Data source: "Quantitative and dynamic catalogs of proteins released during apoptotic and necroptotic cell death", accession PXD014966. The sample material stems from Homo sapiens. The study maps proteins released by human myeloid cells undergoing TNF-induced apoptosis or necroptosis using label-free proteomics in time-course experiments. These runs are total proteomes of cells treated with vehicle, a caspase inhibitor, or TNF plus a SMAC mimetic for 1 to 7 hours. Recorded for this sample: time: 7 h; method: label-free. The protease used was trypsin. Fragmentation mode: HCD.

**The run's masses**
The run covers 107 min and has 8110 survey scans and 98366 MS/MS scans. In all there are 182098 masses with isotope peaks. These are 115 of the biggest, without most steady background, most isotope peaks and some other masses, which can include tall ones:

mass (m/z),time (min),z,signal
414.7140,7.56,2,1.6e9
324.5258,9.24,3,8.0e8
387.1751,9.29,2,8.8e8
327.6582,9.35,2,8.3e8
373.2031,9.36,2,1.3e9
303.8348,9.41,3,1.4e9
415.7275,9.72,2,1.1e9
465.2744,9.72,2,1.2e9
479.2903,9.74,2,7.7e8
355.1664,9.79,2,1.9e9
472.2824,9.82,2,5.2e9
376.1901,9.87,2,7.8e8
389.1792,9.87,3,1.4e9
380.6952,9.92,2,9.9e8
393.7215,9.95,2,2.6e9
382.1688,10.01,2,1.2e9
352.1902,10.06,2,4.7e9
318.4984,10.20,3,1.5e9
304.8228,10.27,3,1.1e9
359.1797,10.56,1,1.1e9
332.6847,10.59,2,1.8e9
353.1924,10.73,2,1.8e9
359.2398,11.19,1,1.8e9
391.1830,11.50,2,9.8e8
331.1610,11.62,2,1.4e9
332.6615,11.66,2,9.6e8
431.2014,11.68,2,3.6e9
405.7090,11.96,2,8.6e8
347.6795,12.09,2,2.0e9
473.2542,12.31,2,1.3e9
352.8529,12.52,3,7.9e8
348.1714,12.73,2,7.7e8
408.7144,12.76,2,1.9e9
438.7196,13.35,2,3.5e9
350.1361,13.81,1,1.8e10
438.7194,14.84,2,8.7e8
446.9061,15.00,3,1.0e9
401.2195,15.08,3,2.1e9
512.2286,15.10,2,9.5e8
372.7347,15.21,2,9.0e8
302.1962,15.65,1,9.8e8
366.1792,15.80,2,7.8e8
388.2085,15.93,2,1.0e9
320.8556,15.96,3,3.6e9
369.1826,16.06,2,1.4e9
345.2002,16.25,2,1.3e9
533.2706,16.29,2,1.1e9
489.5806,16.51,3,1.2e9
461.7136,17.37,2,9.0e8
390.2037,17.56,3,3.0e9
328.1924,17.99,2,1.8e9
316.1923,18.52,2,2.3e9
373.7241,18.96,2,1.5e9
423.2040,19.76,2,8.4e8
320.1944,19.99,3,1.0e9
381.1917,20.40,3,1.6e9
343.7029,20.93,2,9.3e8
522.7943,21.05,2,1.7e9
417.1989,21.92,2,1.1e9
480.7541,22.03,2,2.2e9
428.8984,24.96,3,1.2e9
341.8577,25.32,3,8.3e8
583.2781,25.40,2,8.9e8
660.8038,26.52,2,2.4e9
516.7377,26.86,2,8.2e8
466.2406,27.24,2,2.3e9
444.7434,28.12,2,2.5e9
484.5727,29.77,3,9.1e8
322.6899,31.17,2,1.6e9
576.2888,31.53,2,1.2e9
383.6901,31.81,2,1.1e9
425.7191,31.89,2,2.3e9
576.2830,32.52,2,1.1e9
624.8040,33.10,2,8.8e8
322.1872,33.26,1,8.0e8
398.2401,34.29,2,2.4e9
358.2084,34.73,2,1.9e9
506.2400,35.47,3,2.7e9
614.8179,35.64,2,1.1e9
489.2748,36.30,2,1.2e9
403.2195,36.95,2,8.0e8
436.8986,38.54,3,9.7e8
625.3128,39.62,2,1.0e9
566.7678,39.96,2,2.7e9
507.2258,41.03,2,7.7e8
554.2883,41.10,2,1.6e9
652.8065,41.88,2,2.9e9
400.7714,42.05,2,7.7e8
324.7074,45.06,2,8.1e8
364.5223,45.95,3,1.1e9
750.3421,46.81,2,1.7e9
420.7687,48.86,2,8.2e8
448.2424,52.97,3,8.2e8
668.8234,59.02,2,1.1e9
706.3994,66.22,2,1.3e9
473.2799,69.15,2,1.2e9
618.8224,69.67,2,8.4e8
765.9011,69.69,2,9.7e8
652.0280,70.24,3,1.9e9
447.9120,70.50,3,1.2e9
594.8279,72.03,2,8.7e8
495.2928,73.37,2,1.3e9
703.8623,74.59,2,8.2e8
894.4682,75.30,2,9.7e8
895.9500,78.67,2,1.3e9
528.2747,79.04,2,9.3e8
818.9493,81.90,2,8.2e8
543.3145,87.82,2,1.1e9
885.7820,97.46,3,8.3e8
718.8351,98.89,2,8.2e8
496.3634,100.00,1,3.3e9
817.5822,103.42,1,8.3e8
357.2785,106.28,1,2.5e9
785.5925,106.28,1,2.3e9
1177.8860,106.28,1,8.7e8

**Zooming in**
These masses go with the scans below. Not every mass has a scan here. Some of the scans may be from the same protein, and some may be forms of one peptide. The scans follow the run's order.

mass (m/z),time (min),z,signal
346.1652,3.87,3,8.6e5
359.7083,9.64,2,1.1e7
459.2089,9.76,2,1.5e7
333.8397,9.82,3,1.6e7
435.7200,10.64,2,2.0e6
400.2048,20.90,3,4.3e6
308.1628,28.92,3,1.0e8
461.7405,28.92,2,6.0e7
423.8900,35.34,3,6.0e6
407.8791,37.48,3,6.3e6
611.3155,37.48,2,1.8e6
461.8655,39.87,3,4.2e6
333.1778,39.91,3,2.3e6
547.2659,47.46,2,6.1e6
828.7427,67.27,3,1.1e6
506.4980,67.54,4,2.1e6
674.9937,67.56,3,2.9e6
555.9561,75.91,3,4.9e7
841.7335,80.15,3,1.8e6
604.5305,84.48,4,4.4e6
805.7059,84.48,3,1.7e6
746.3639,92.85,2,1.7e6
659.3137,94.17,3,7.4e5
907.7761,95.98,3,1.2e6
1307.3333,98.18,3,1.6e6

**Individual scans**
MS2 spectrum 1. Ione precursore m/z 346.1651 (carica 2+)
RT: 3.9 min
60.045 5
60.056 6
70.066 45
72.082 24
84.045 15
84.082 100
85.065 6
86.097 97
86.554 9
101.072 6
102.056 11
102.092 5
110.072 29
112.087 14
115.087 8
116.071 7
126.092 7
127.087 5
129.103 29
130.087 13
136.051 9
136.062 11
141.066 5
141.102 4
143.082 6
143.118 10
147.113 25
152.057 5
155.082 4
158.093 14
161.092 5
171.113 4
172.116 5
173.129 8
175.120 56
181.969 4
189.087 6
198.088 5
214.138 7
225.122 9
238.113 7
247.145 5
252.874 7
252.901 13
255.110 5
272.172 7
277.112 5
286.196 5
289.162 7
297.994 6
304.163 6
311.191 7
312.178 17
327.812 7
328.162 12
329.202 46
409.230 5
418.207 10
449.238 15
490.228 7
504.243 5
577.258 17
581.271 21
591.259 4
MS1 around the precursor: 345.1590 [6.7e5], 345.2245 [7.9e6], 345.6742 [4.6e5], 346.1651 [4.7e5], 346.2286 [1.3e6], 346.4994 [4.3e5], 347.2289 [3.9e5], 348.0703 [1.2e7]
Identified fragments: -
Assignment: no confident match

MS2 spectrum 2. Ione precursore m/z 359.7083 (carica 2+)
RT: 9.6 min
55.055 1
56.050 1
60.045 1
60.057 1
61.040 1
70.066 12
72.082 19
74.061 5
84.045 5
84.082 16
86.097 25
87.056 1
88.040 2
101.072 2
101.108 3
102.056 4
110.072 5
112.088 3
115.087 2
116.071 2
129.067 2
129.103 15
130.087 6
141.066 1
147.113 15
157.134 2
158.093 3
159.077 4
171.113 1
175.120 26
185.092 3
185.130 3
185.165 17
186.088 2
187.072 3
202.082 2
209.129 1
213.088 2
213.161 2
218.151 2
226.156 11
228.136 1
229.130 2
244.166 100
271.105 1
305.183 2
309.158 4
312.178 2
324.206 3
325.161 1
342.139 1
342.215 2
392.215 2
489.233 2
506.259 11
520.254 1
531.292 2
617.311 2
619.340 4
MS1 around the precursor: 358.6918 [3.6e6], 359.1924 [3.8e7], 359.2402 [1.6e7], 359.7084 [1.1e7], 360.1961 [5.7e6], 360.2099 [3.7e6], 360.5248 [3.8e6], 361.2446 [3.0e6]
Identified fragments: 86.097 [imm. L/I] | 72.082 [imm. V] | 185.165 [a2+] | 84.082 [imm. K-NH3] | 147.113 [y1+] | 129.103 [y1-H2O+] | 506.259 [y5+] | 130.087 [y1-NH3+] | 619.340 [y6+] | 101.108 [imm. K] | 218.151 [y2+] | 392.215 [y4+] | 213.161 [b2+] | 305.183 [y3+] | 489.233 [y5-NH3+] | 87.056 [imm. N] | 60.045 [imm. S]
Assignment: VINSSAK
Probability: 98%
Source protein: GA-binding protein alpha chain (GABPA, Q06546) (or a close relative)

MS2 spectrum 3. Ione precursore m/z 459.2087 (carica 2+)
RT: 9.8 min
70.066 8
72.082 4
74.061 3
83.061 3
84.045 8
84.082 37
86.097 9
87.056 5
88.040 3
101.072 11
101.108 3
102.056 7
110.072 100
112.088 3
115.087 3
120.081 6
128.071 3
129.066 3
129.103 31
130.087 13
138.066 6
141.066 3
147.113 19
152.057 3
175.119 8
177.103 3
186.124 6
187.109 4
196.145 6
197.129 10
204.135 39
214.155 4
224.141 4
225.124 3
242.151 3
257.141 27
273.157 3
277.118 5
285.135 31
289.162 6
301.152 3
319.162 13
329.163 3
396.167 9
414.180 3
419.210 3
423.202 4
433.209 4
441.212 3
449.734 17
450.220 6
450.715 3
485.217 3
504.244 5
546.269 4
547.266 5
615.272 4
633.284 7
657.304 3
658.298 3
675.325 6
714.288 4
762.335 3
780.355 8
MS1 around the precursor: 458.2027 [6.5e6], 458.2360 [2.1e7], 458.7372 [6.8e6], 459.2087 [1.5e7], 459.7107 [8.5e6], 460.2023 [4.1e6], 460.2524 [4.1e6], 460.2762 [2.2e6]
Identified fragments: 110.072 [imm. H] | 204.135 [y2+] | 84.082 [imm. K-NH3] | 285.135 [b2+] | 129.103 [y1-H2O+] | 257.141 [a2+] | 147.113 [y1+] | 319.162 [y3+] | 130.087 [y1-NH3+] | 396.167 [b3-H2O+] | 780.355 [y7+] | 84.045 [imm. E-H2O] | 633.284 [y6+] | 102.056 [imm. E] | 120.081 [imm. F] | 186.124 [y2-H2O+] | 504.244 [y5+] | 87.056 [imm. N] | 277.118 [internal-FE] | 433.209 [y4+] | 714.288 [b6+] | 615.272 [y6-H2O+] | 187.109 [y2-NH3+] | 101.108 [imm. K] | 414.180 [b3+] | 485.217 [b4+] | 301.152 [y3-H2O+]
Assignment: HFEANN[Deamidated]GK
Probability: 99%
Source protein: Leucine--tRNA ligase, cytoplasmic (LARS1, Q9P2J5)

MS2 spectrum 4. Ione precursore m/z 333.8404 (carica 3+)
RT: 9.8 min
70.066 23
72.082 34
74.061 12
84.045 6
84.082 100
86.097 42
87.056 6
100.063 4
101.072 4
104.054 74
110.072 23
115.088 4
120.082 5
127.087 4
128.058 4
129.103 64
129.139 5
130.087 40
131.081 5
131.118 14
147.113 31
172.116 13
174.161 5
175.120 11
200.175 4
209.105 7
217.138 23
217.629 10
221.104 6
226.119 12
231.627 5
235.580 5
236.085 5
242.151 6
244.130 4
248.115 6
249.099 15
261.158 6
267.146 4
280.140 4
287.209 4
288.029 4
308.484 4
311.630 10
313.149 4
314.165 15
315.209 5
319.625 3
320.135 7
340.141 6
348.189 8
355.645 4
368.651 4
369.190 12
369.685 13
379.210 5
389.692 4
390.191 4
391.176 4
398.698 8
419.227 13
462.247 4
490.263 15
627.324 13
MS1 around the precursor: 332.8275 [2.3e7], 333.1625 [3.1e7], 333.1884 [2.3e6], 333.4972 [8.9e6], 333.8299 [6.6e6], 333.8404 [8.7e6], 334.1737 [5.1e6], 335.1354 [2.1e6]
Identified fragments: 84.082 [imm. K-NH3] | 104.054 [imm. M] | 129.103 [y1-H2O+] | 86.097 [imm. L/I] | 130.087 [y1-NH3+] | 147.113 [y1+] | 217.138 [a2+] | 110.072 [imm. H] | 314.165 [y6++] | 490.263 [y5+] | 369.685 [y7-NH3++] | 627.324 [y6+] | 419.227 [y4+] | 369.190 [y7-H2O++] | 74.061 [y1++] | 348.189 [y3+] | 209.105 [internal-HA] | 87.056 [imm. N] | 84.045 [imm. Q-NH3] | 242.151 [internal-LQ] | 261.158 [y2+] | 131.081 [y2++] | 379.210 [internal-LQH] | 244.130 [y2-NH3+] | 101.072 [imm. Q] | 280.140 [internal-HAA]
Assignment: MLQHAASNK
Probability: 99%
Source protein: Ras GTPase-activating-like protein IQGAP1 (IQGAP1, P46940)

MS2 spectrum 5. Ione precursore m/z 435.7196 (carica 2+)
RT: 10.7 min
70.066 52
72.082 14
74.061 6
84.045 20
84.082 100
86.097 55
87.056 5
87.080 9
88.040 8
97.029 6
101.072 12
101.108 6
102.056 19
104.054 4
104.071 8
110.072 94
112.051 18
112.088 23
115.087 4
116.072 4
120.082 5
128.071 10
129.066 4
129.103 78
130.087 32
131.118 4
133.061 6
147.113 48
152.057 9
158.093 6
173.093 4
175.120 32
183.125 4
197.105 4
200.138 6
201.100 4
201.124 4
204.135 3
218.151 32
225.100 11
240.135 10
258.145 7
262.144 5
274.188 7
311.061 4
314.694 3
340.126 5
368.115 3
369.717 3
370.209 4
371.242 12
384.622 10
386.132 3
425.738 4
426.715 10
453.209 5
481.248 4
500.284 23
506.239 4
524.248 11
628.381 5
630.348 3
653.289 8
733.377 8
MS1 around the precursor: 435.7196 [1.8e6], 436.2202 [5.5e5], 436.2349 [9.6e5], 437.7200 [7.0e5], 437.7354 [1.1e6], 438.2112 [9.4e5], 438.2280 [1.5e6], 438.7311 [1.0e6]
Identified fragments: 84.082 [imm. K-NH3] | 110.072 [imm. H] | 129.103 [y1-H2O+] | 86.097 [imm. L/I] | 147.113 [y1+] | 218.151 [y2+] | 130.087 [y1-NH3+] | 84.045 [imm. E-H2O] | 102.056 [imm. E] | 225.100 [b2+] | 524.248 [b5+] | 426.715 [prec-H2O++] | 733.377 [y7+] | 653.289 [b6+] | 88.040 [imm. D] | 200.138 [y2-H2O+] | 101.108 [imm. K] | 453.209 [b4+] | 340.126 [b3+] | 506.239 [b5-H2O+] | 201.124 [y2-NH3+] | 197.105 [a2+]
Assignment: HSDLAEAK
Probability: 99%
Source protein: Ras GTPase-activating-like protein IQGAP1 (IQGAP1, P46940)

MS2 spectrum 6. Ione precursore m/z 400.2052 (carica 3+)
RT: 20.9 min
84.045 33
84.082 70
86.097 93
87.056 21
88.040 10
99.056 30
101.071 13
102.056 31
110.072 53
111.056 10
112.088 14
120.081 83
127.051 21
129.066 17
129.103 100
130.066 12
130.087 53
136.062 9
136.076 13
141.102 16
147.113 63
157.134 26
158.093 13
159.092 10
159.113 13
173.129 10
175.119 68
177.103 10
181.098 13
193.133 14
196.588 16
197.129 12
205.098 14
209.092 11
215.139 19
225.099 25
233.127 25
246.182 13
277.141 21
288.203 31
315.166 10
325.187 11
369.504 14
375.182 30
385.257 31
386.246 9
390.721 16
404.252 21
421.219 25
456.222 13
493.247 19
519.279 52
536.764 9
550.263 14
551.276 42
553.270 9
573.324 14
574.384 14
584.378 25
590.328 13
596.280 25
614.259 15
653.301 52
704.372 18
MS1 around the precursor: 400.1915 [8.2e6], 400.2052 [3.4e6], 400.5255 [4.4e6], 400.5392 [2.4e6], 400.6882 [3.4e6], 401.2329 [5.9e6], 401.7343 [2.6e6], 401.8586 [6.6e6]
Identified fragments: 86.097 [imm. L/I] | 175.119 [y1+] | 519.279 [y9-CH4SO++] | 551.276 [y9++] | 385.257 [y3+] | 288.203 [y2+] | 421.219 [b4-NH3+] | 277.141 [b5++] | 87.056 [imm. N] | 112.088 [imm. R-NH3] | 193.133 [y3++] | 158.093 [y1-NH3+] | 456.222 [internal-SRPD] | 325.187 [internal-NPI] | 88.040 [imm. D] | 553.270 [b5+]
Assignment: PSRPDM[Oxidation]NPIR
Probability: 98%
Source protein: Cap-specific mRNA (nucleoside-2'-O-)-methyltransferase 1 (CMTR1, Q8N1G2)

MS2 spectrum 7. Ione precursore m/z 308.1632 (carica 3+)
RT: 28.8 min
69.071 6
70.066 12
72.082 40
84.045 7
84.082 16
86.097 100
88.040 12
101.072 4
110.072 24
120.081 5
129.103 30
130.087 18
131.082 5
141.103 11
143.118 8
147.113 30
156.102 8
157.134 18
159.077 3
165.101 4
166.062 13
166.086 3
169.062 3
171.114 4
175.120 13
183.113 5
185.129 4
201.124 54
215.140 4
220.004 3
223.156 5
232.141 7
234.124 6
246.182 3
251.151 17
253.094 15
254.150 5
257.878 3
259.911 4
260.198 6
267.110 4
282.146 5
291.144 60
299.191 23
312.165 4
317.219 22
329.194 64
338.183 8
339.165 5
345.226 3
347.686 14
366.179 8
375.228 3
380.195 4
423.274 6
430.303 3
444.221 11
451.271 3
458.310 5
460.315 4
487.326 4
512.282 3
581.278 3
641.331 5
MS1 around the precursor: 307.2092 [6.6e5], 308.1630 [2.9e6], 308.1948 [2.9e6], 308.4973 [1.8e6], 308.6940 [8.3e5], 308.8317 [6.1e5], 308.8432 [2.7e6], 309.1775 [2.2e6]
Identified fragments: 86.097 [imm. L/I] | 329.194 [y3+] | 291.144 [y5++] | 201.124 [a2+] | 110.072 [imm. H] | 251.151 [internal-IH] | 253.094 [internal-HD] | 347.686 [y6++] | 175.120 [y1+] | 88.040 [a1+] | 70.066 [imm. P] | 444.221 [y4+] | 366.179 [internal-IHD] | 232.141 [y2+] | 223.156 [internal-IH-CO] | 165.101 [y3++] | 312.165 [y3-NH3+] | 581.278 [y5+]
Assignment: DIIHDPGR
Probability: 99%
Source protein: Large ribosomal subunit protein uL2 (RPL8, P62917)

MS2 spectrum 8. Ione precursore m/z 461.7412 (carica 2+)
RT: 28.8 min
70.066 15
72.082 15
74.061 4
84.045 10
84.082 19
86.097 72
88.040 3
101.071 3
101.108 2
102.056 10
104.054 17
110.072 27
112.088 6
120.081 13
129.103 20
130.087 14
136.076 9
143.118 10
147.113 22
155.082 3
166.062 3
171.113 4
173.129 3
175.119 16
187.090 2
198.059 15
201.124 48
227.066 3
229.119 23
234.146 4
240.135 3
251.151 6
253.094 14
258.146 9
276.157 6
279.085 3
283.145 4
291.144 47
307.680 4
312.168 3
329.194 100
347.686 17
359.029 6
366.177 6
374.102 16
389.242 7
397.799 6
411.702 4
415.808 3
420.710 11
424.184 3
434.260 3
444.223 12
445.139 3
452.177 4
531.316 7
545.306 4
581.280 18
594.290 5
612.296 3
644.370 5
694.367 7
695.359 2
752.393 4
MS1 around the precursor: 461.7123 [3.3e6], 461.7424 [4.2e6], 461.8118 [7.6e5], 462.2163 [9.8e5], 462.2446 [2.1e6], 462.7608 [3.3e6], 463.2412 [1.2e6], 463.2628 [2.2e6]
Same neutral mass as scan 7, at another charge and at about the same time. Shared peaks include that scan's y1+, y3+, y4+, y5+, y5++ and y6++.
Identified fragments: 329.194 [y3+] | 86.097 [imm. L/I] | 201.124 [a2+] | 291.144 [y5++] | 110.072 [imm. H] | 229.119 [b2+] | 581.280 [y5+] | 347.686 [y6++] | 175.119 [y1+] | 70.066 [imm. P] | 253.094 [internal-HD] | 444.223 [y4+] | 694.367 [y6+] | 251.151 [internal-IH] | 366.177 [internal-IHD] | 112.088 [imm. R-NH3] | 594.290 [b5+] | 312.168 [y3-NH3+] | 88.040 [a1+] | 155.082 [internal-PG] | 240.135 [b4++]
Assignment: DIIHDPGR
Probability: 99%
Source protein: Large ribosomal subunit protein uL2 (RPL8, P62917)

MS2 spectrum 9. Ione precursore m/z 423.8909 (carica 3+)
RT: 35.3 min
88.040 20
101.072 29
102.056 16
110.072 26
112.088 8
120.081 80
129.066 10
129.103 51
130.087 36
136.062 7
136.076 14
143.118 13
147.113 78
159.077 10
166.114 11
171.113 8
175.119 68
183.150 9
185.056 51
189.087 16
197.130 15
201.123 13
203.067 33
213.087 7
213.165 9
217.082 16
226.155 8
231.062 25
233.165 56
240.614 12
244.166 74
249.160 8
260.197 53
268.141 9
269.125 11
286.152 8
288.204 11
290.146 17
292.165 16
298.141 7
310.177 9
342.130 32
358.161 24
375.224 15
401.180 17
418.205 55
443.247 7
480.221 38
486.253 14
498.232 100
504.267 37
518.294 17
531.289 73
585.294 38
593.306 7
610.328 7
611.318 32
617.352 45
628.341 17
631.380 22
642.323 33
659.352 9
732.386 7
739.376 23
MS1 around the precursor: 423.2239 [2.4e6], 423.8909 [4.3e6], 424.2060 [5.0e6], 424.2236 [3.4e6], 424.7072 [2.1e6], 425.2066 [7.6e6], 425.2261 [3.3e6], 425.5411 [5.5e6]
Identified fragments: 498.232 [b4+] | 531.289 [y4+] | 175.119 [y1+] | 418.205 [y3+] | 480.221 [b4-H2O+] | 642.323 [y5-NH3+] | 611.318 [b5+] | 101.072 [imm. Q] | 739.376 [b6+] | 88.040 [imm. D] | 290.146 [y2+] | 401.180 [y3-NH3+] | 102.056 [a1+] | 240.614 [b4-H2O++] | 269.125 [b2-NH3+] | 268.141 [b2-H2O+] | 659.352 [y5+] | 286.152 [b2+] | 112.088 [imm. R-NH3] | 593.306 [b5-H2O+]
Assignment: ERPDLQLQDR
Probability: 99%
Source protein: General transcription factor 3C polypeptide 1 (GTF3C1, Q12789)

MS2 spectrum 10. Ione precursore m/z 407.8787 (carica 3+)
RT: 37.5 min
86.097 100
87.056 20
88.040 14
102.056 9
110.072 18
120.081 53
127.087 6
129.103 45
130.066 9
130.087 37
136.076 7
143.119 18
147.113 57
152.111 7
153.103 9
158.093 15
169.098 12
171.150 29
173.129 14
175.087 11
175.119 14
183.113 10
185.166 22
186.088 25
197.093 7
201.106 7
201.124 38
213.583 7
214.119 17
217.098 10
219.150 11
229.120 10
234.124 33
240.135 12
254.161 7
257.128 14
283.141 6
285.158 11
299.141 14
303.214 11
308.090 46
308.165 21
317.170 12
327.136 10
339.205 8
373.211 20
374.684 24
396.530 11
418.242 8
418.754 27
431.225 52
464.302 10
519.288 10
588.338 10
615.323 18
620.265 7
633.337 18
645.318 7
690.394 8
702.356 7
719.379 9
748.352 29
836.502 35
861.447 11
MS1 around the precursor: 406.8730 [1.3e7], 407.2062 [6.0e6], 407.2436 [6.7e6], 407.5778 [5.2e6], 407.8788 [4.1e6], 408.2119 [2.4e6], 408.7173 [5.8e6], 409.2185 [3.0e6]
Identified fragments: 86.097 [imm. L/I] | 147.113 [y1+] | 120.081 [imm. F] | 431.225 [y7++] | 129.103 [y1-H2O+] | 201.124 [internal-LD-CO] | 130.087 [y1-NH3+] | 234.124 [a2+] | 748.352 [y6+] | 374.684 [y6++] | 308.165 [y5-H2O++] | 87.056 [a1+] | 615.323 [y5-H2O+] | 633.337 [y5+] | 88.040 [imm. D] | 317.170 [y5++] | 303.214 [y2+] | 861.447 [y7+] | 229.120 [internal-LD] | 519.288 [y4+] | 418.242 [y3+] | 152.111 [y2++]
Assignment: NFVLDNTDRK
Probability: 90%
Alternative assignments: NVFLDNTDRK (5%)
Source protein: Cap-specific mRNA (nucleoside-2'-O-)-methyltransferase 1 (CMTR1, Q8N1G2)

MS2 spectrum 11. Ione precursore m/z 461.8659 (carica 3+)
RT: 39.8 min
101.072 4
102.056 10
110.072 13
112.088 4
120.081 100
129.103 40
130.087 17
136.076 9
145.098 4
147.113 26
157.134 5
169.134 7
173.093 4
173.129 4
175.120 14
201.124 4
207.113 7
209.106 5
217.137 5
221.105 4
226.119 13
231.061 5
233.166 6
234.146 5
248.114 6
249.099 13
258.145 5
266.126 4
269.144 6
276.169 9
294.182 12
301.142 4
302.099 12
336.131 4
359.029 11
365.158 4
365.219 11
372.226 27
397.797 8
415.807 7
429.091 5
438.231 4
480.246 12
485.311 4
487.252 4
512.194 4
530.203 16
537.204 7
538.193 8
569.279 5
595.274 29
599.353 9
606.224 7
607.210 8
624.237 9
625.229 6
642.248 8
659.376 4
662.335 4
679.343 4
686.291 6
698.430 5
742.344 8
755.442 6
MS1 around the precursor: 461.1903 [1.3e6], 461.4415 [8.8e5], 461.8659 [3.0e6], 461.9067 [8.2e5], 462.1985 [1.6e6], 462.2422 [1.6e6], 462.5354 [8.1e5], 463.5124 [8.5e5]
Identified fragments: 120.081 [imm. F] | 129.103 [y1-H2O+] | 595.274 [y5+] | 147.113 [y1+] | 130.087 [y1-NH3+] | 249.099 [b2-NH3+] | 110.072 [imm. H] | 480.246 [y4+] | 302.099 [internal-DDA] | 294.182 [y2+] | 365.219 [y3+] | 624.237 [b6-H2O+] | 276.169 [y2-H2O+] | 538.193 [b5-NH3+] | 642.248 [b6+] | 742.344 [y6+] | 537.204 [b5-H2O+] | 248.114 [b2-H2O+] | 625.229 [b6-NH3+] | 231.061 [internal-DD] | 101.072 [a1+] | 266.126 [b2+] | 336.131 [b3-NH3+]
Assignment: QHSSDSFDDAFK
Probability: 99%
Source protein: Cap-specific mRNA (nucleoside-2'-O-)-methyltransferase 1 (CMTR1, Q8N1G2)
Looks chimeric with: AHSSM[Oxidation]VGVNLPQK (3+, m/z 461.91): 209.106 [b2+] | 372.226 [y3+] | 485.311 [y4+] | 530.203 [b5+] | 599.353 [y5+] | 686.291 [b7+] | 755.442 [y7+]

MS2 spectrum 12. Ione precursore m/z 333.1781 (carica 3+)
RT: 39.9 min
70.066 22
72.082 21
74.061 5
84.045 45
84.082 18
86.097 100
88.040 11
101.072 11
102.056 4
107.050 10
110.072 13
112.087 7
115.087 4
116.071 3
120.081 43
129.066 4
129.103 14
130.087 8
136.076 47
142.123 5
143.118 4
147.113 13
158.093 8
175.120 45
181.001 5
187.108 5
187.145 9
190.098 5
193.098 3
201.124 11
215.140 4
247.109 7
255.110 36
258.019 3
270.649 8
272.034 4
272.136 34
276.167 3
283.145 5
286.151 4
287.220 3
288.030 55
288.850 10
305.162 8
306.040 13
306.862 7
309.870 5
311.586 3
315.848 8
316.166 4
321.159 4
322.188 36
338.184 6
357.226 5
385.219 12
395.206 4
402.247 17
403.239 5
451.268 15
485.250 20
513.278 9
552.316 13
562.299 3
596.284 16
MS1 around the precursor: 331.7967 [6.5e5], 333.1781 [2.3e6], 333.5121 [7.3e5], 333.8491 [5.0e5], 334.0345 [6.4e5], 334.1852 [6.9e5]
Identified fragments: 86.097 [imm. L/I] | 136.076 [imm. Y] | 175.120 [y1+] | 84.045 [imm. Q-NH3] | 120.081 [imm. F] | 322.188 [y2+] | 255.110 [b2-NH3+] | 272.136 [b2+] | 485.250 [y3+] | 596.284 [y4-NH3+] | 385.219 [b3+] | 101.072 [imm. Q] | 88.040 [a1+] | 513.278 [b4+] | 305.162 [y2-NH3+] | 158.093 [y1-NH3+] | 112.087 [imm. R-NH3] | 357.226 [a3+]
Assignment: DRLQYFR
Probability: 99%
Source protein: Ras GTPase-activating-like protein IQGAP1 (IQGAP1, P46940)

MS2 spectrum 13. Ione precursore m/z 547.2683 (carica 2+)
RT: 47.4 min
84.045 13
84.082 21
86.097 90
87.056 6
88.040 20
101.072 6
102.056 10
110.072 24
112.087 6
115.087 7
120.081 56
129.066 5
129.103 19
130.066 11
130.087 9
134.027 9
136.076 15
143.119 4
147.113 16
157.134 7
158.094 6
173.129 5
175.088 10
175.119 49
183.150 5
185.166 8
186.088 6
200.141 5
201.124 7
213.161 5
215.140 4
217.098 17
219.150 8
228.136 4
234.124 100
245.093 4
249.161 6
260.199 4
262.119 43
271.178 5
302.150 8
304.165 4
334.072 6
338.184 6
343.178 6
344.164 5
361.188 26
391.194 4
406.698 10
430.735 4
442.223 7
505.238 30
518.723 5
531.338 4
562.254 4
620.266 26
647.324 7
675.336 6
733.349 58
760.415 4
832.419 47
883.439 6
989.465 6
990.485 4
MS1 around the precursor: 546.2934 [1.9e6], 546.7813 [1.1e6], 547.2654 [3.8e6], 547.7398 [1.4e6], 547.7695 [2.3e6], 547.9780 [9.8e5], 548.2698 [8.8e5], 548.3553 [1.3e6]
Relative to scan 10, the neutral mass is about 128.09 Da lighter. Shifted by that mass: scan 10's y2+ to 175.119 (y1+ here), y4+ to 391.194 (y3+ here), y5+ to 505.238 (y4+ here), y6+ to 620.266 (y5+ here), y7+ to 733.349 (y6+ here).
Identified fragments: 234.124 [a2+] | 86.097 [imm. L/I] | 733.349 [y6+] | 120.081 [imm. F] | 175.119 [y1+] | 832.419 [y7+] | 262.119 [b2+] | 505.238 [y4+] | 620.266 [y5+] | 361.188 [b3+] | 88.040 [imm. D] | 185.166 [internal-VL-CO] | 112.087 [imm. R-NH3] | 343.178 [b3-H2O+] | 87.056 [a1+] | 158.094 [y1-NH3+] | 344.164 [b3-NH3+] | 213.161 [internal-VL] | 245.093 [b2-NH3+] | 391.194 [y3+]
Assignment: NFVLDNTDR
Probability: 99%
Source protein: Cap-specific mRNA (nucleoside-2'-O-)-methyltransferase 1 (CMTR1, Q8N1G2)

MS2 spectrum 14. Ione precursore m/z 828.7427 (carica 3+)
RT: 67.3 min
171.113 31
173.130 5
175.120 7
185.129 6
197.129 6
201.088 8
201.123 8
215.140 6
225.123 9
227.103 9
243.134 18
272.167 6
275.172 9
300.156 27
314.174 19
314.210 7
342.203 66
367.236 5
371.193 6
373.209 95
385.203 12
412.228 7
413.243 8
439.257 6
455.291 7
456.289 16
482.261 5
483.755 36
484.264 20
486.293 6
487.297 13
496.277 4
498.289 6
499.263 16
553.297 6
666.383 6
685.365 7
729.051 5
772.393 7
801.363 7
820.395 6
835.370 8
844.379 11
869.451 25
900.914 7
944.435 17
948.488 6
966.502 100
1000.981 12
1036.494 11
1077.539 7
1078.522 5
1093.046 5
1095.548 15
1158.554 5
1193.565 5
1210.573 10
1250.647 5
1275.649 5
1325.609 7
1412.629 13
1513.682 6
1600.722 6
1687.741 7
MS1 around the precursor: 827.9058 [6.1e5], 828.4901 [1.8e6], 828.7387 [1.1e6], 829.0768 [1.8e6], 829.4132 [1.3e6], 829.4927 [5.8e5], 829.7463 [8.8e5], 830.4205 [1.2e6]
Identified fragments: 966.502 [y10+] | 483.755 [y10++] | 171.113 [b2+] | 300.156 [b3+] | 869.451 [y9+] | 314.174 [internal-AEL] | 243.134 [internal-EL] | 944.435 [y19++] | 499.263 [y5+] | 1095.548 [y11+] | 1412.629 [y14+] | 1000.981 [y20++] | 844.379 [y17++] | 1036.494 [y21++] | 1210.573 [y12+] | 227.103 [internal-EP] | 225.123 [internal-EL-H2O] | 275.172 [y3+] | 201.088 [internal-AE] | 413.243 [b4+] | 835.370 [y17-H2O++] | 201.123 [y2-NH3+] | 1325.609 [y13+] | 1687.741 [y17+] | 900.914 [y18++] | 685.365 [y7+] | 314.210 [internal-LSL] | 772.393 [y8+] | 412.228 [y4+] | 1077.539 [y11-H2O+] | 371.193 [internal-PSSV] | 215.140 [internal-EL-CO] | 666.383 [b7-H2O+] | 1513.682 [y15+] | 185.129 [internal-LA] | 1600.722 [y16+] | 948.488 [y10-H2O+] | 1093.046 [y22++] | 1078.522 [y11-NH3+]
Assignment: VAELALSLSSTSDDEPPSSVSHGAK
Probability: 99%
Source protein: Cap-specific mRNA (nucleoside-2'-O-)-methyltransferase 1 (CMTR1, Q8N1G2)

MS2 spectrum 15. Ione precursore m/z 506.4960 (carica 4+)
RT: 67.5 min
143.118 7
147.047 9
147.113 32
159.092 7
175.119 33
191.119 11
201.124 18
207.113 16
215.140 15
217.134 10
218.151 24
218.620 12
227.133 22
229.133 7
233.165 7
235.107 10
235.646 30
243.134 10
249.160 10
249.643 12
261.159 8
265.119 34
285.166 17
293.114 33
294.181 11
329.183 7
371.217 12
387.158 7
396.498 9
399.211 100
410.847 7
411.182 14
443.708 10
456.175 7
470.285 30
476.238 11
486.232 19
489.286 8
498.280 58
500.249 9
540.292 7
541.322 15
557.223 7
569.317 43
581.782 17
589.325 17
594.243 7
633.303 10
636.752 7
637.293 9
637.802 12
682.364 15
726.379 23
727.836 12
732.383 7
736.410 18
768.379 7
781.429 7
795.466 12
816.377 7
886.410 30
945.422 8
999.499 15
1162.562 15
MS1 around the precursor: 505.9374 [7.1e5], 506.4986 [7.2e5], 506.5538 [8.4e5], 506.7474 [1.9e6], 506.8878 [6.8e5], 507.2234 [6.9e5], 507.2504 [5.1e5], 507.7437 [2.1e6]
Identified fragments: 399.211 [b3+] | 498.280 [b4+] | 569.317 [b5+] | 265.119 [internal-YE-CO] | 293.114 [internal-YE] | 147.113 [y1+] | 886.410 [y7+] | 470.285 [a4+] | 218.151 [y2+] | 726.379 [y6+] | 201.124 [y2-NH3+] | 589.325 [y5+] | 581.782 [y9++] | 285.166 [b2+] | 207.113 [internal-AY-CO] | 1162.562 [y9+] | 999.499 [y8+] | 541.322 [a5+] | 215.140 [internal-LE-CO] | 411.182 [internal-LC[Carbamidomethyl]H] | 727.836 [y11++] | 371.217 [a3+] | 249.643 [b4++] | 476.238 [y4+] | 235.107 [internal-AY] | 443.708 [y7++] | 243.134 [internal-LE] | 637.293 [y10-H2O++] | 500.249 [y8++] | 456.175 [internal-YEY] | 732.383 [b6+] | 329.183 [y3-H2O+]
Assignment: RQNVAYEYLC[Carbamidomethyl]HLEEAK
Probability: 99%
Source protein: Ras GTPase-activating-like protein IQGAP1 (IQGAP1, P46940)

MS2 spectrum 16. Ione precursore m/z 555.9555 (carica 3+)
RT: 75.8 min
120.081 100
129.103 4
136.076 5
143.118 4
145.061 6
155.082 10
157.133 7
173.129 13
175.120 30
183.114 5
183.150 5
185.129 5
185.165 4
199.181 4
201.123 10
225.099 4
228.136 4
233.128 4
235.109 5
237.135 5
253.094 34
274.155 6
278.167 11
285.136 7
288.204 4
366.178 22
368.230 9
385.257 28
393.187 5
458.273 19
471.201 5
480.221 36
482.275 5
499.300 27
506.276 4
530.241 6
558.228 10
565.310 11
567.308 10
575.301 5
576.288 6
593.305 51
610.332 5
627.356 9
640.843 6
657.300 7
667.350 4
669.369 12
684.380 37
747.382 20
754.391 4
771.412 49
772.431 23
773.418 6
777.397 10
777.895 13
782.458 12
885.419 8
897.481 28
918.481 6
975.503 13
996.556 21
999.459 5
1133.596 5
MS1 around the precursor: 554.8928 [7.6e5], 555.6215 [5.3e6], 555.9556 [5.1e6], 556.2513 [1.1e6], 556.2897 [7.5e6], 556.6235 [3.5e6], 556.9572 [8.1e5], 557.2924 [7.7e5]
Identified fragments: 120.081 [imm. F] | 593.305 [b5+] | 771.412 [y7+] | 684.380 [y6+] | 480.221 [b4+] | 253.094 [b2+] | 175.120 [y1+] | 385.257 [y3+] | 499.300 [y4+] | 366.178 [b3+] | 747.382 [b7+] | 975.503 [y9+] | 565.310 [a5+] | 155.082 [internal-PG] | 368.230 [y3-NH3+] | 627.356 [y5+] | 918.481 [y8+] | 145.061 [internal-SG] | 610.332 [y5-NH3+] | 235.109 [internal-FS] | 482.275 [y4-NH3+] | 228.136 [internal-IN] | 288.204 [y2+] | 667.350 [y6-NH3+] | 754.391 [y7-NH3+] | 225.099 [a2+]
Assignment: DHINLPGFSGQNPLR selected as M+1
Probability: 90%
Source protein: Purine nucleoside phosphorylase (PNP, P00491)

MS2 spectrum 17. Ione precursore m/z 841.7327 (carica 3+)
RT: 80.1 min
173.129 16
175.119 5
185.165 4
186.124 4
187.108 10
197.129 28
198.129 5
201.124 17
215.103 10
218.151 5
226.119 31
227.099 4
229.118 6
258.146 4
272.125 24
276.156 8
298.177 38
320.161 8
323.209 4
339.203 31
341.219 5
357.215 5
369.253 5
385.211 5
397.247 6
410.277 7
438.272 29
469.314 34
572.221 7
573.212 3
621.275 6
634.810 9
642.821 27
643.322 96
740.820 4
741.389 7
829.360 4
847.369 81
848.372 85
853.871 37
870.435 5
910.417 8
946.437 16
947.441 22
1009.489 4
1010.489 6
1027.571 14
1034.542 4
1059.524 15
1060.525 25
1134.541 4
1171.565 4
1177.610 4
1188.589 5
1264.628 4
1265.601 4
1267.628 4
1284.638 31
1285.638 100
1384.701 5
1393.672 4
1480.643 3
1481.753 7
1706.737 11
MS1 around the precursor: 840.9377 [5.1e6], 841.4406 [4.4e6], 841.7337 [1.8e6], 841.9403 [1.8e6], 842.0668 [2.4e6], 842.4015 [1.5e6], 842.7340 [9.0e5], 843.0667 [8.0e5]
Identified fragments: 853.871 [y15++] | 272.125 [b3+] | 201.124 [y2-NH3+] | 1706.737 [y15+] | 187.108 [a2+] | 215.103 [b2+] | 910.417 [y16++] | 357.215 [a4+] | 870.435 [y8+] | 385.211 [b4+] | 218.151 [y2+] | 740.820 [y13++] | 1134.541 [y10+] | 1480.643 [y13+]
Assignment: DVGLYGVIPEC[Carbamidomethyl]GETYHSDLAEAK
Probability: 90%
Source protein: Ras GTPase-activating-like protein IQGAP1 (IQGAP1, P46940)

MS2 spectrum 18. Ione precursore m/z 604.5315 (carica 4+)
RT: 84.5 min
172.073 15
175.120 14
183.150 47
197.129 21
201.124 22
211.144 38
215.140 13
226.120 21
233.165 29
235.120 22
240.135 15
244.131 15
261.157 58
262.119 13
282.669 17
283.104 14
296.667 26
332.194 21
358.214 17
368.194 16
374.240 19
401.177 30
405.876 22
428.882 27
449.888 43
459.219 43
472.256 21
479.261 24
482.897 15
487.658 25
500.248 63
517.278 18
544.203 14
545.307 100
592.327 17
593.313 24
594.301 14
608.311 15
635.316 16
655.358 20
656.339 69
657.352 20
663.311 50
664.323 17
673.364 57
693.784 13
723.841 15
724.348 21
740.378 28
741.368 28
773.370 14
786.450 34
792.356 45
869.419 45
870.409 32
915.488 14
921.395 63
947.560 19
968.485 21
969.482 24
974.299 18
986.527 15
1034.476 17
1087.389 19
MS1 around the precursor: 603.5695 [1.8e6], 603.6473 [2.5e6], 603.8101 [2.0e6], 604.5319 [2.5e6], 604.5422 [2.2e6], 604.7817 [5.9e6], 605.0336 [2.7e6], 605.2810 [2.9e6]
Identified fragments: 545.307 [y5+] | 656.339 [y6-NH3+] | 500.248 [b4+] | 261.157 [y2+] | 673.364 [y6+] | 663.311 [b5+] | 792.356 [b6+] | 786.450 [y7+] | 401.177 [b3+] | 487.658 [b7++] | 374.240 [y3+] | 1087.389 [b8+] | 974.299 [b7+] | 635.316 [a5+] | 986.527 [y9+] | 608.311 [y11++] | 244.131 [y2-NH3+] | 915.488 [y8+] | 544.203 [b8++]
Assignment: ERDVYEELLTQAEIQGNINK + an iron(III) ion in place of three protons (+52.911 Da) (site open)
Probability: 90%
Source protein: Ras GTPase-activating-like protein IQGAP1 (IQGAP1, P46940)

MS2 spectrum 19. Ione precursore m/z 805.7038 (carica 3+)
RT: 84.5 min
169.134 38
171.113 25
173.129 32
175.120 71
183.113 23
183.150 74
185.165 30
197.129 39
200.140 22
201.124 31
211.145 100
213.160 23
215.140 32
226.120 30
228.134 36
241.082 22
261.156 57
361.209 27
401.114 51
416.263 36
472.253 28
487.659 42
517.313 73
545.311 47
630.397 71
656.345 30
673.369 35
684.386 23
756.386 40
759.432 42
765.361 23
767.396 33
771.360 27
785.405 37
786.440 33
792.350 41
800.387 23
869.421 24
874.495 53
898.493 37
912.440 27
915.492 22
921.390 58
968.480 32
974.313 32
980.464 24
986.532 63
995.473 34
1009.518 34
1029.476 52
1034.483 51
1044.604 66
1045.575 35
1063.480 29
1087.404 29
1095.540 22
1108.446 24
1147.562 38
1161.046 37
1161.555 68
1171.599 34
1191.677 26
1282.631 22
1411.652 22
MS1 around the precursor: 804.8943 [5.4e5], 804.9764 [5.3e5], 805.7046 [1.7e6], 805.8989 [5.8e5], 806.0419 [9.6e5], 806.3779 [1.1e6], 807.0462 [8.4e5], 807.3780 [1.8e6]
Identified fragments: 986.532 [y9+] | 261.156 [y2+] | 545.311 [y5+] | 487.659 [b7++] | 792.350 [b6+] | 673.369 [y6+] | 786.440 [y7+] | 974.313 [b7+] | 656.345 [y6-NH3+] | 1087.404 [b8+] | 915.492 [y8+]
Assignment: ERDVYEELLTQAEIQGNINK, carrying an iron(III) ion in place of three protons (+52.911 Da) at an undetermined site
Probability: 40%
Source protein: Ras GTPase-activating-like protein IQGAP1 (IQGAP1, P46940), if the peptide is right

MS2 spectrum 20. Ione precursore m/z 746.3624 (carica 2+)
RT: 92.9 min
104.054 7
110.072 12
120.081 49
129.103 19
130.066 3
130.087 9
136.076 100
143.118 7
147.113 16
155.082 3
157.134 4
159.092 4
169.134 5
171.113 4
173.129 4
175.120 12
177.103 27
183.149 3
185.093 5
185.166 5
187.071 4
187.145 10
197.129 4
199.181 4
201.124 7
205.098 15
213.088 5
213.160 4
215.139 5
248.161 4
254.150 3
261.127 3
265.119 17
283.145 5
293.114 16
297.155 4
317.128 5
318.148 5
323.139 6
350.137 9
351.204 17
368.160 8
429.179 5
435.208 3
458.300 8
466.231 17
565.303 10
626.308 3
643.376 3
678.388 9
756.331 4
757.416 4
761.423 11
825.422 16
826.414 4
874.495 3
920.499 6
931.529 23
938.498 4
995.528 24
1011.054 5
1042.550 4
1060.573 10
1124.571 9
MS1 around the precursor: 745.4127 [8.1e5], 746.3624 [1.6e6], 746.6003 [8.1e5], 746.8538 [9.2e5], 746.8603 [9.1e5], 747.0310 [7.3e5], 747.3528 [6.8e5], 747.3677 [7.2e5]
Identified fragments: 136.076 [imm. Y] | 120.081 [imm. F] | 177.103 [a2+] | 995.528 [y9+] | 931.529 [y9-CH4SO+] | 129.103 [y1-H2O+] | 265.119 [internal-YE-CO] | 466.231 [y4+] | 351.204 [y3+] | 825.422 [y7+] | 147.113 [y1+] | 293.114 [internal-YE] | 205.098 [b2+] | 761.423 [y7-CH4SO+] | 1060.573 [y10-CH4SO+] | 565.303 [y5+] | 678.388 [y6+] | 1124.571 [y10+] | 350.137 [internal-YEG] | 130.087 [y1-NH3+] | 368.160 [b3+] | 143.118 [internal-GI-CO] | 104.054 [imm. M] | 920.499 [y8-H2O+] | 185.166 [internal-LV-CO] | 318.148 [internal-GIM[Oxidation]] | 938.498 [y8+] | 213.160 [internal-LV] | 187.071 [internal-EG] | 171.113 [internal-GI] | 261.127 [internal-IM[Oxidation]]
Assignment: GFYEGIM[Oxidation]LVDGFK
Probability: 99%
Source protein: Leucine--tRNA ligase, cytoplasmic (LARS1, Q9P2J5)

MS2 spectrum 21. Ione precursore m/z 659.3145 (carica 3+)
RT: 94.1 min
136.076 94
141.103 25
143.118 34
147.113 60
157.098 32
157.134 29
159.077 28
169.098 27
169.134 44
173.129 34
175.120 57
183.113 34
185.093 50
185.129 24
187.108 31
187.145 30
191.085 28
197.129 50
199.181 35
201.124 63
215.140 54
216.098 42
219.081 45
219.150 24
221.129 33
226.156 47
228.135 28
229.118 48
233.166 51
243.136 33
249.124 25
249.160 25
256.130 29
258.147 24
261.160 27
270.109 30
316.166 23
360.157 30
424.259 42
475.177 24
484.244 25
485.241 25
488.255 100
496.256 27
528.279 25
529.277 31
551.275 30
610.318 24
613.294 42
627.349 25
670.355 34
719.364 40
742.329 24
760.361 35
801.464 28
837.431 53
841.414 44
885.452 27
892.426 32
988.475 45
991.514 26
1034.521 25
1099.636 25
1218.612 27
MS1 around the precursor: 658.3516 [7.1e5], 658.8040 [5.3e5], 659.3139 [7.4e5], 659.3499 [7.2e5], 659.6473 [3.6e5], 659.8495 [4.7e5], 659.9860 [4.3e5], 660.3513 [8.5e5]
Identified fragments: -
Assignment: none found

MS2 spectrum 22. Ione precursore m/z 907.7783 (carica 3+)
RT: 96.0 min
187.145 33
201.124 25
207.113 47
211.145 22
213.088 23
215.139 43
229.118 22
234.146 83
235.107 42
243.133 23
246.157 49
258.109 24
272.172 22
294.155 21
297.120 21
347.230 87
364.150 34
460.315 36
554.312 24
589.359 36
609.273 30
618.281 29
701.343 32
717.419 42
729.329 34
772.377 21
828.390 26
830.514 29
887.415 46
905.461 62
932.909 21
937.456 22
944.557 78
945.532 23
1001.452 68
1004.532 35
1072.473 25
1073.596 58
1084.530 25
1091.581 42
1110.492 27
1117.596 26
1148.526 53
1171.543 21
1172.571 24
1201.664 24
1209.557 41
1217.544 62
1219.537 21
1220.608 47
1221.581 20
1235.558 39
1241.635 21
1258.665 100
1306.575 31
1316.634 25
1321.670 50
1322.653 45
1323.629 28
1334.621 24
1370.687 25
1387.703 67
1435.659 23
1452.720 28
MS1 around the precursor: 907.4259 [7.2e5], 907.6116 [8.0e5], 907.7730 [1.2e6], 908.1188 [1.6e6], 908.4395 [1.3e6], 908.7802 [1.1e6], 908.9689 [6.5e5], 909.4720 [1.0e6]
Identified fragments: 1258.665 [y11+] | 347.230 [y3+] | 234.146 [y2+] | 944.557 [y8+] | 1001.452 [b10+] | 1387.703 [y12+] | 1217.544 [b12-H2O+] | 1073.596 [y9+] | 1148.526 [b11+] | 207.113 [internal-FS-CO] | 887.415 [b8+] | 215.139 [internal-EI-CO] | 717.419 [y6+] | 235.107 [internal-FS] | 1235.558 [b12+] | 460.315 [y4+] | 589.359 [y5+] | 701.343 [b6+] | 609.273 [b12-H2O++] | 618.281 [b12++] | 830.514 [y7+] | 1323.629 [y24-H2O++] | 1316.634 [b13-H2O+] | 1370.687 [y12-NH3+] | 201.124 [internal-LS] | 1084.530 [y20++] | 258.109 [internal-QE] | 1334.621 [b13+] | 1201.664 [y10+] | 554.312 [b5+] | 243.133 [internal-EI] | 937.456 [b10-CH4SO+] | 229.118 [internal-VE] | 1241.635 [y11-NH3+] | 772.377 [b7+] | 294.155 [b3+]
Assignment: GVHFLM[Oxidation]ADGGFSVEGQENLQEILSK
Probability: 99%
Source protein: Cap-specific mRNA (nucleoside-2'-O-)-methyltransferase 1 (CMTR1, Q8N1G2)

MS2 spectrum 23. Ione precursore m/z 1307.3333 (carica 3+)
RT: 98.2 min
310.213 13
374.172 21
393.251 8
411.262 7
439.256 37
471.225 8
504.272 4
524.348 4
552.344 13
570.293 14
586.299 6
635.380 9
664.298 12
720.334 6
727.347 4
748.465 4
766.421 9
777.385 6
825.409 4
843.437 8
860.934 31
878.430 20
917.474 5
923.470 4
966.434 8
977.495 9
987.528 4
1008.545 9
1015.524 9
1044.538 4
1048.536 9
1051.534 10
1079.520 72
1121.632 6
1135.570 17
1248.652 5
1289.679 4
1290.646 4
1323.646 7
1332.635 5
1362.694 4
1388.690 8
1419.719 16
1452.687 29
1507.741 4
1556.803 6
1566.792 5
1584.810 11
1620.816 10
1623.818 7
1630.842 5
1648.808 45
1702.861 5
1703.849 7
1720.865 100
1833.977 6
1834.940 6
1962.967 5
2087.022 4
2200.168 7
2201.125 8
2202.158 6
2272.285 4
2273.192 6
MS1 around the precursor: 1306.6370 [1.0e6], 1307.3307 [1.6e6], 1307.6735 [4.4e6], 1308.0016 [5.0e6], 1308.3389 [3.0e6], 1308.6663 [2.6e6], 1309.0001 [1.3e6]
Identified fragments: 1720.865 [y16+] | 1079.520 [b9+] | 1648.808 [b14+] | 439.256 [internal-PVIE] | 860.934 [y16++] | 1452.687 [b12+] | 374.172 [internal-PFE] | 878.430 [y7+] | 1135.570 [y10+] | 1419.719 [y13+] | 570.293 [internal-PFEPV] | 552.344 [internal-PVIEI] | 310.213 [internal-VLP] | 664.298 [y5+] | 1584.810 [b14-CH4SO+] | 1620.816 [a14+] | 635.380 [internal-PVPVIE] | 1015.524 [b9-CH4SO+] | 1048.536 [y9+] | 977.495 [y8+] | 966.434 [b8+] | 1388.690 [b12-CH4SO+] | 471.225 [internal-PFEP] | 393.251 [internal-PVPV] | 1703.849 [y16-NH3+] | 1623.818 [y15+] | 1323.646 [b11+] | 586.299 [internal-PGFGNL] | 777.385 [y6+] | 720.334 [b6+] | 1962.967 [y18+] | 1248.652 [y11+] | 917.474 [y17++] | 1702.861 [y16-H2O+] | 1566.792 [y14+] | 1362.694 [y12+] | 504.272 [y4+]
Assignment: YGIRDDM[Oxidation]VLPFEPVPVIEIPGFGNLSAVTIC[Carbamidomethyl]DELK
Probability: 99%
Source protein: Leucine--tRNA ligase, cytoplasmic (LARS1, Q9P2J5)

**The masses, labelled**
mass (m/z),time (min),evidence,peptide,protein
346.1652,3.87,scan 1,no label,-
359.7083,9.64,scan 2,VINSSAK,GABPA (or a close relative)
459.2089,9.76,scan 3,HFEANN[Deamidated]GK,LARS1
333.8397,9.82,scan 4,MLQHAASNK,IQGAP1
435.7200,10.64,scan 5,HSDLAEAK,IQGAP1
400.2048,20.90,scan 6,PSRPDM[Oxidation]NPIR,CMTR1
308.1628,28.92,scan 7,DIIHDPGR,RPL8
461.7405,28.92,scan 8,DIIHDPGR,RPL8
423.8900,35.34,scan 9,ERPDLQLQDR,GTF3C1
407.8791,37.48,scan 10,NFVLDNTDRK,CMTR1
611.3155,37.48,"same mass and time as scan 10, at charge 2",NFVLDNTDRK,CMTR1
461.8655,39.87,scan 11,QHSSDSFDDAFK,CMTR1
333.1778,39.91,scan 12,DRLQYFR,IQGAP1
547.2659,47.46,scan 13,NFVLDNTDR,CMTR1
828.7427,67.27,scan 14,VAELALSLSSTSDDEPPSSVSHGAK,CMTR1
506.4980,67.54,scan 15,RQNVAYEYLC[Carbamidomethyl]HLEEAK,IQGAP1
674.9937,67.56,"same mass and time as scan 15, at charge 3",RQNVAYEYLC[Carbamidomethyl]HLEEAK,IQGAP1
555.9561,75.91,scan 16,DHINLPGFSGQNPLR selected as M+1,PNP
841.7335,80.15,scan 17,DVGLYGVIPEC[Carbamidomethyl]GETYHSDLAEAK,IQGAP1
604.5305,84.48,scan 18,"ERDVYEELLTQAEIQGNINK, carrying an iron(III) ion in place of three protons (+52.911 Da) at an undetermined site",IQGAP1
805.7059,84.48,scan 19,ERDVYEELLTQAEIQGNINK with an iron(III) ion in place of three protons (+52.911 Da); the site is not settled (only a guess),"IQGAP1, if the peptide is right"
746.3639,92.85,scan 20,GFYEGIM[Oxidation]LVDGFK,LARS1
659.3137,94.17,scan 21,no label,-
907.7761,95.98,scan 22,GVHFLM[Oxidation]ADGGFSVEGQENLQEILSK,CMTR1
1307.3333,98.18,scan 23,YGIRDDM[Oxidation]VLPFEPVPVIEIPGFGNLSAVTIC[Carbamidomethyl]DELK,LARS1

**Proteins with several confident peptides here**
- Scans 3, 20 and 23: 3 peptides of Leucine--tRNA ligase, cytoplasmic (LARS1, Q9P2J5). These scans cover residues 416-450, 471-483 and 958-965 of its 1176 residues.
- Scans 4, 5, 12, 15, 17 and 18: 6 peptides of Ras GTPase-activating-like protein IQGAP1 (IQGAP1, P46940). These scans cover residues 36-51, 283-302, 650-672, 827-833 and 1231-1239 of its 1657 residues. Scan 19 may belong here too.
- Scans 6, 10, 11, 13, 14 and 22: 6 peptides of Cap-specific mRNA (nucleoside-2'-O-)-methyltransferase 1 (CMTR1, Q8N1G2). These scans cover residues 20-44, 61-72, 347-381 and 693-702 of its 835 residues.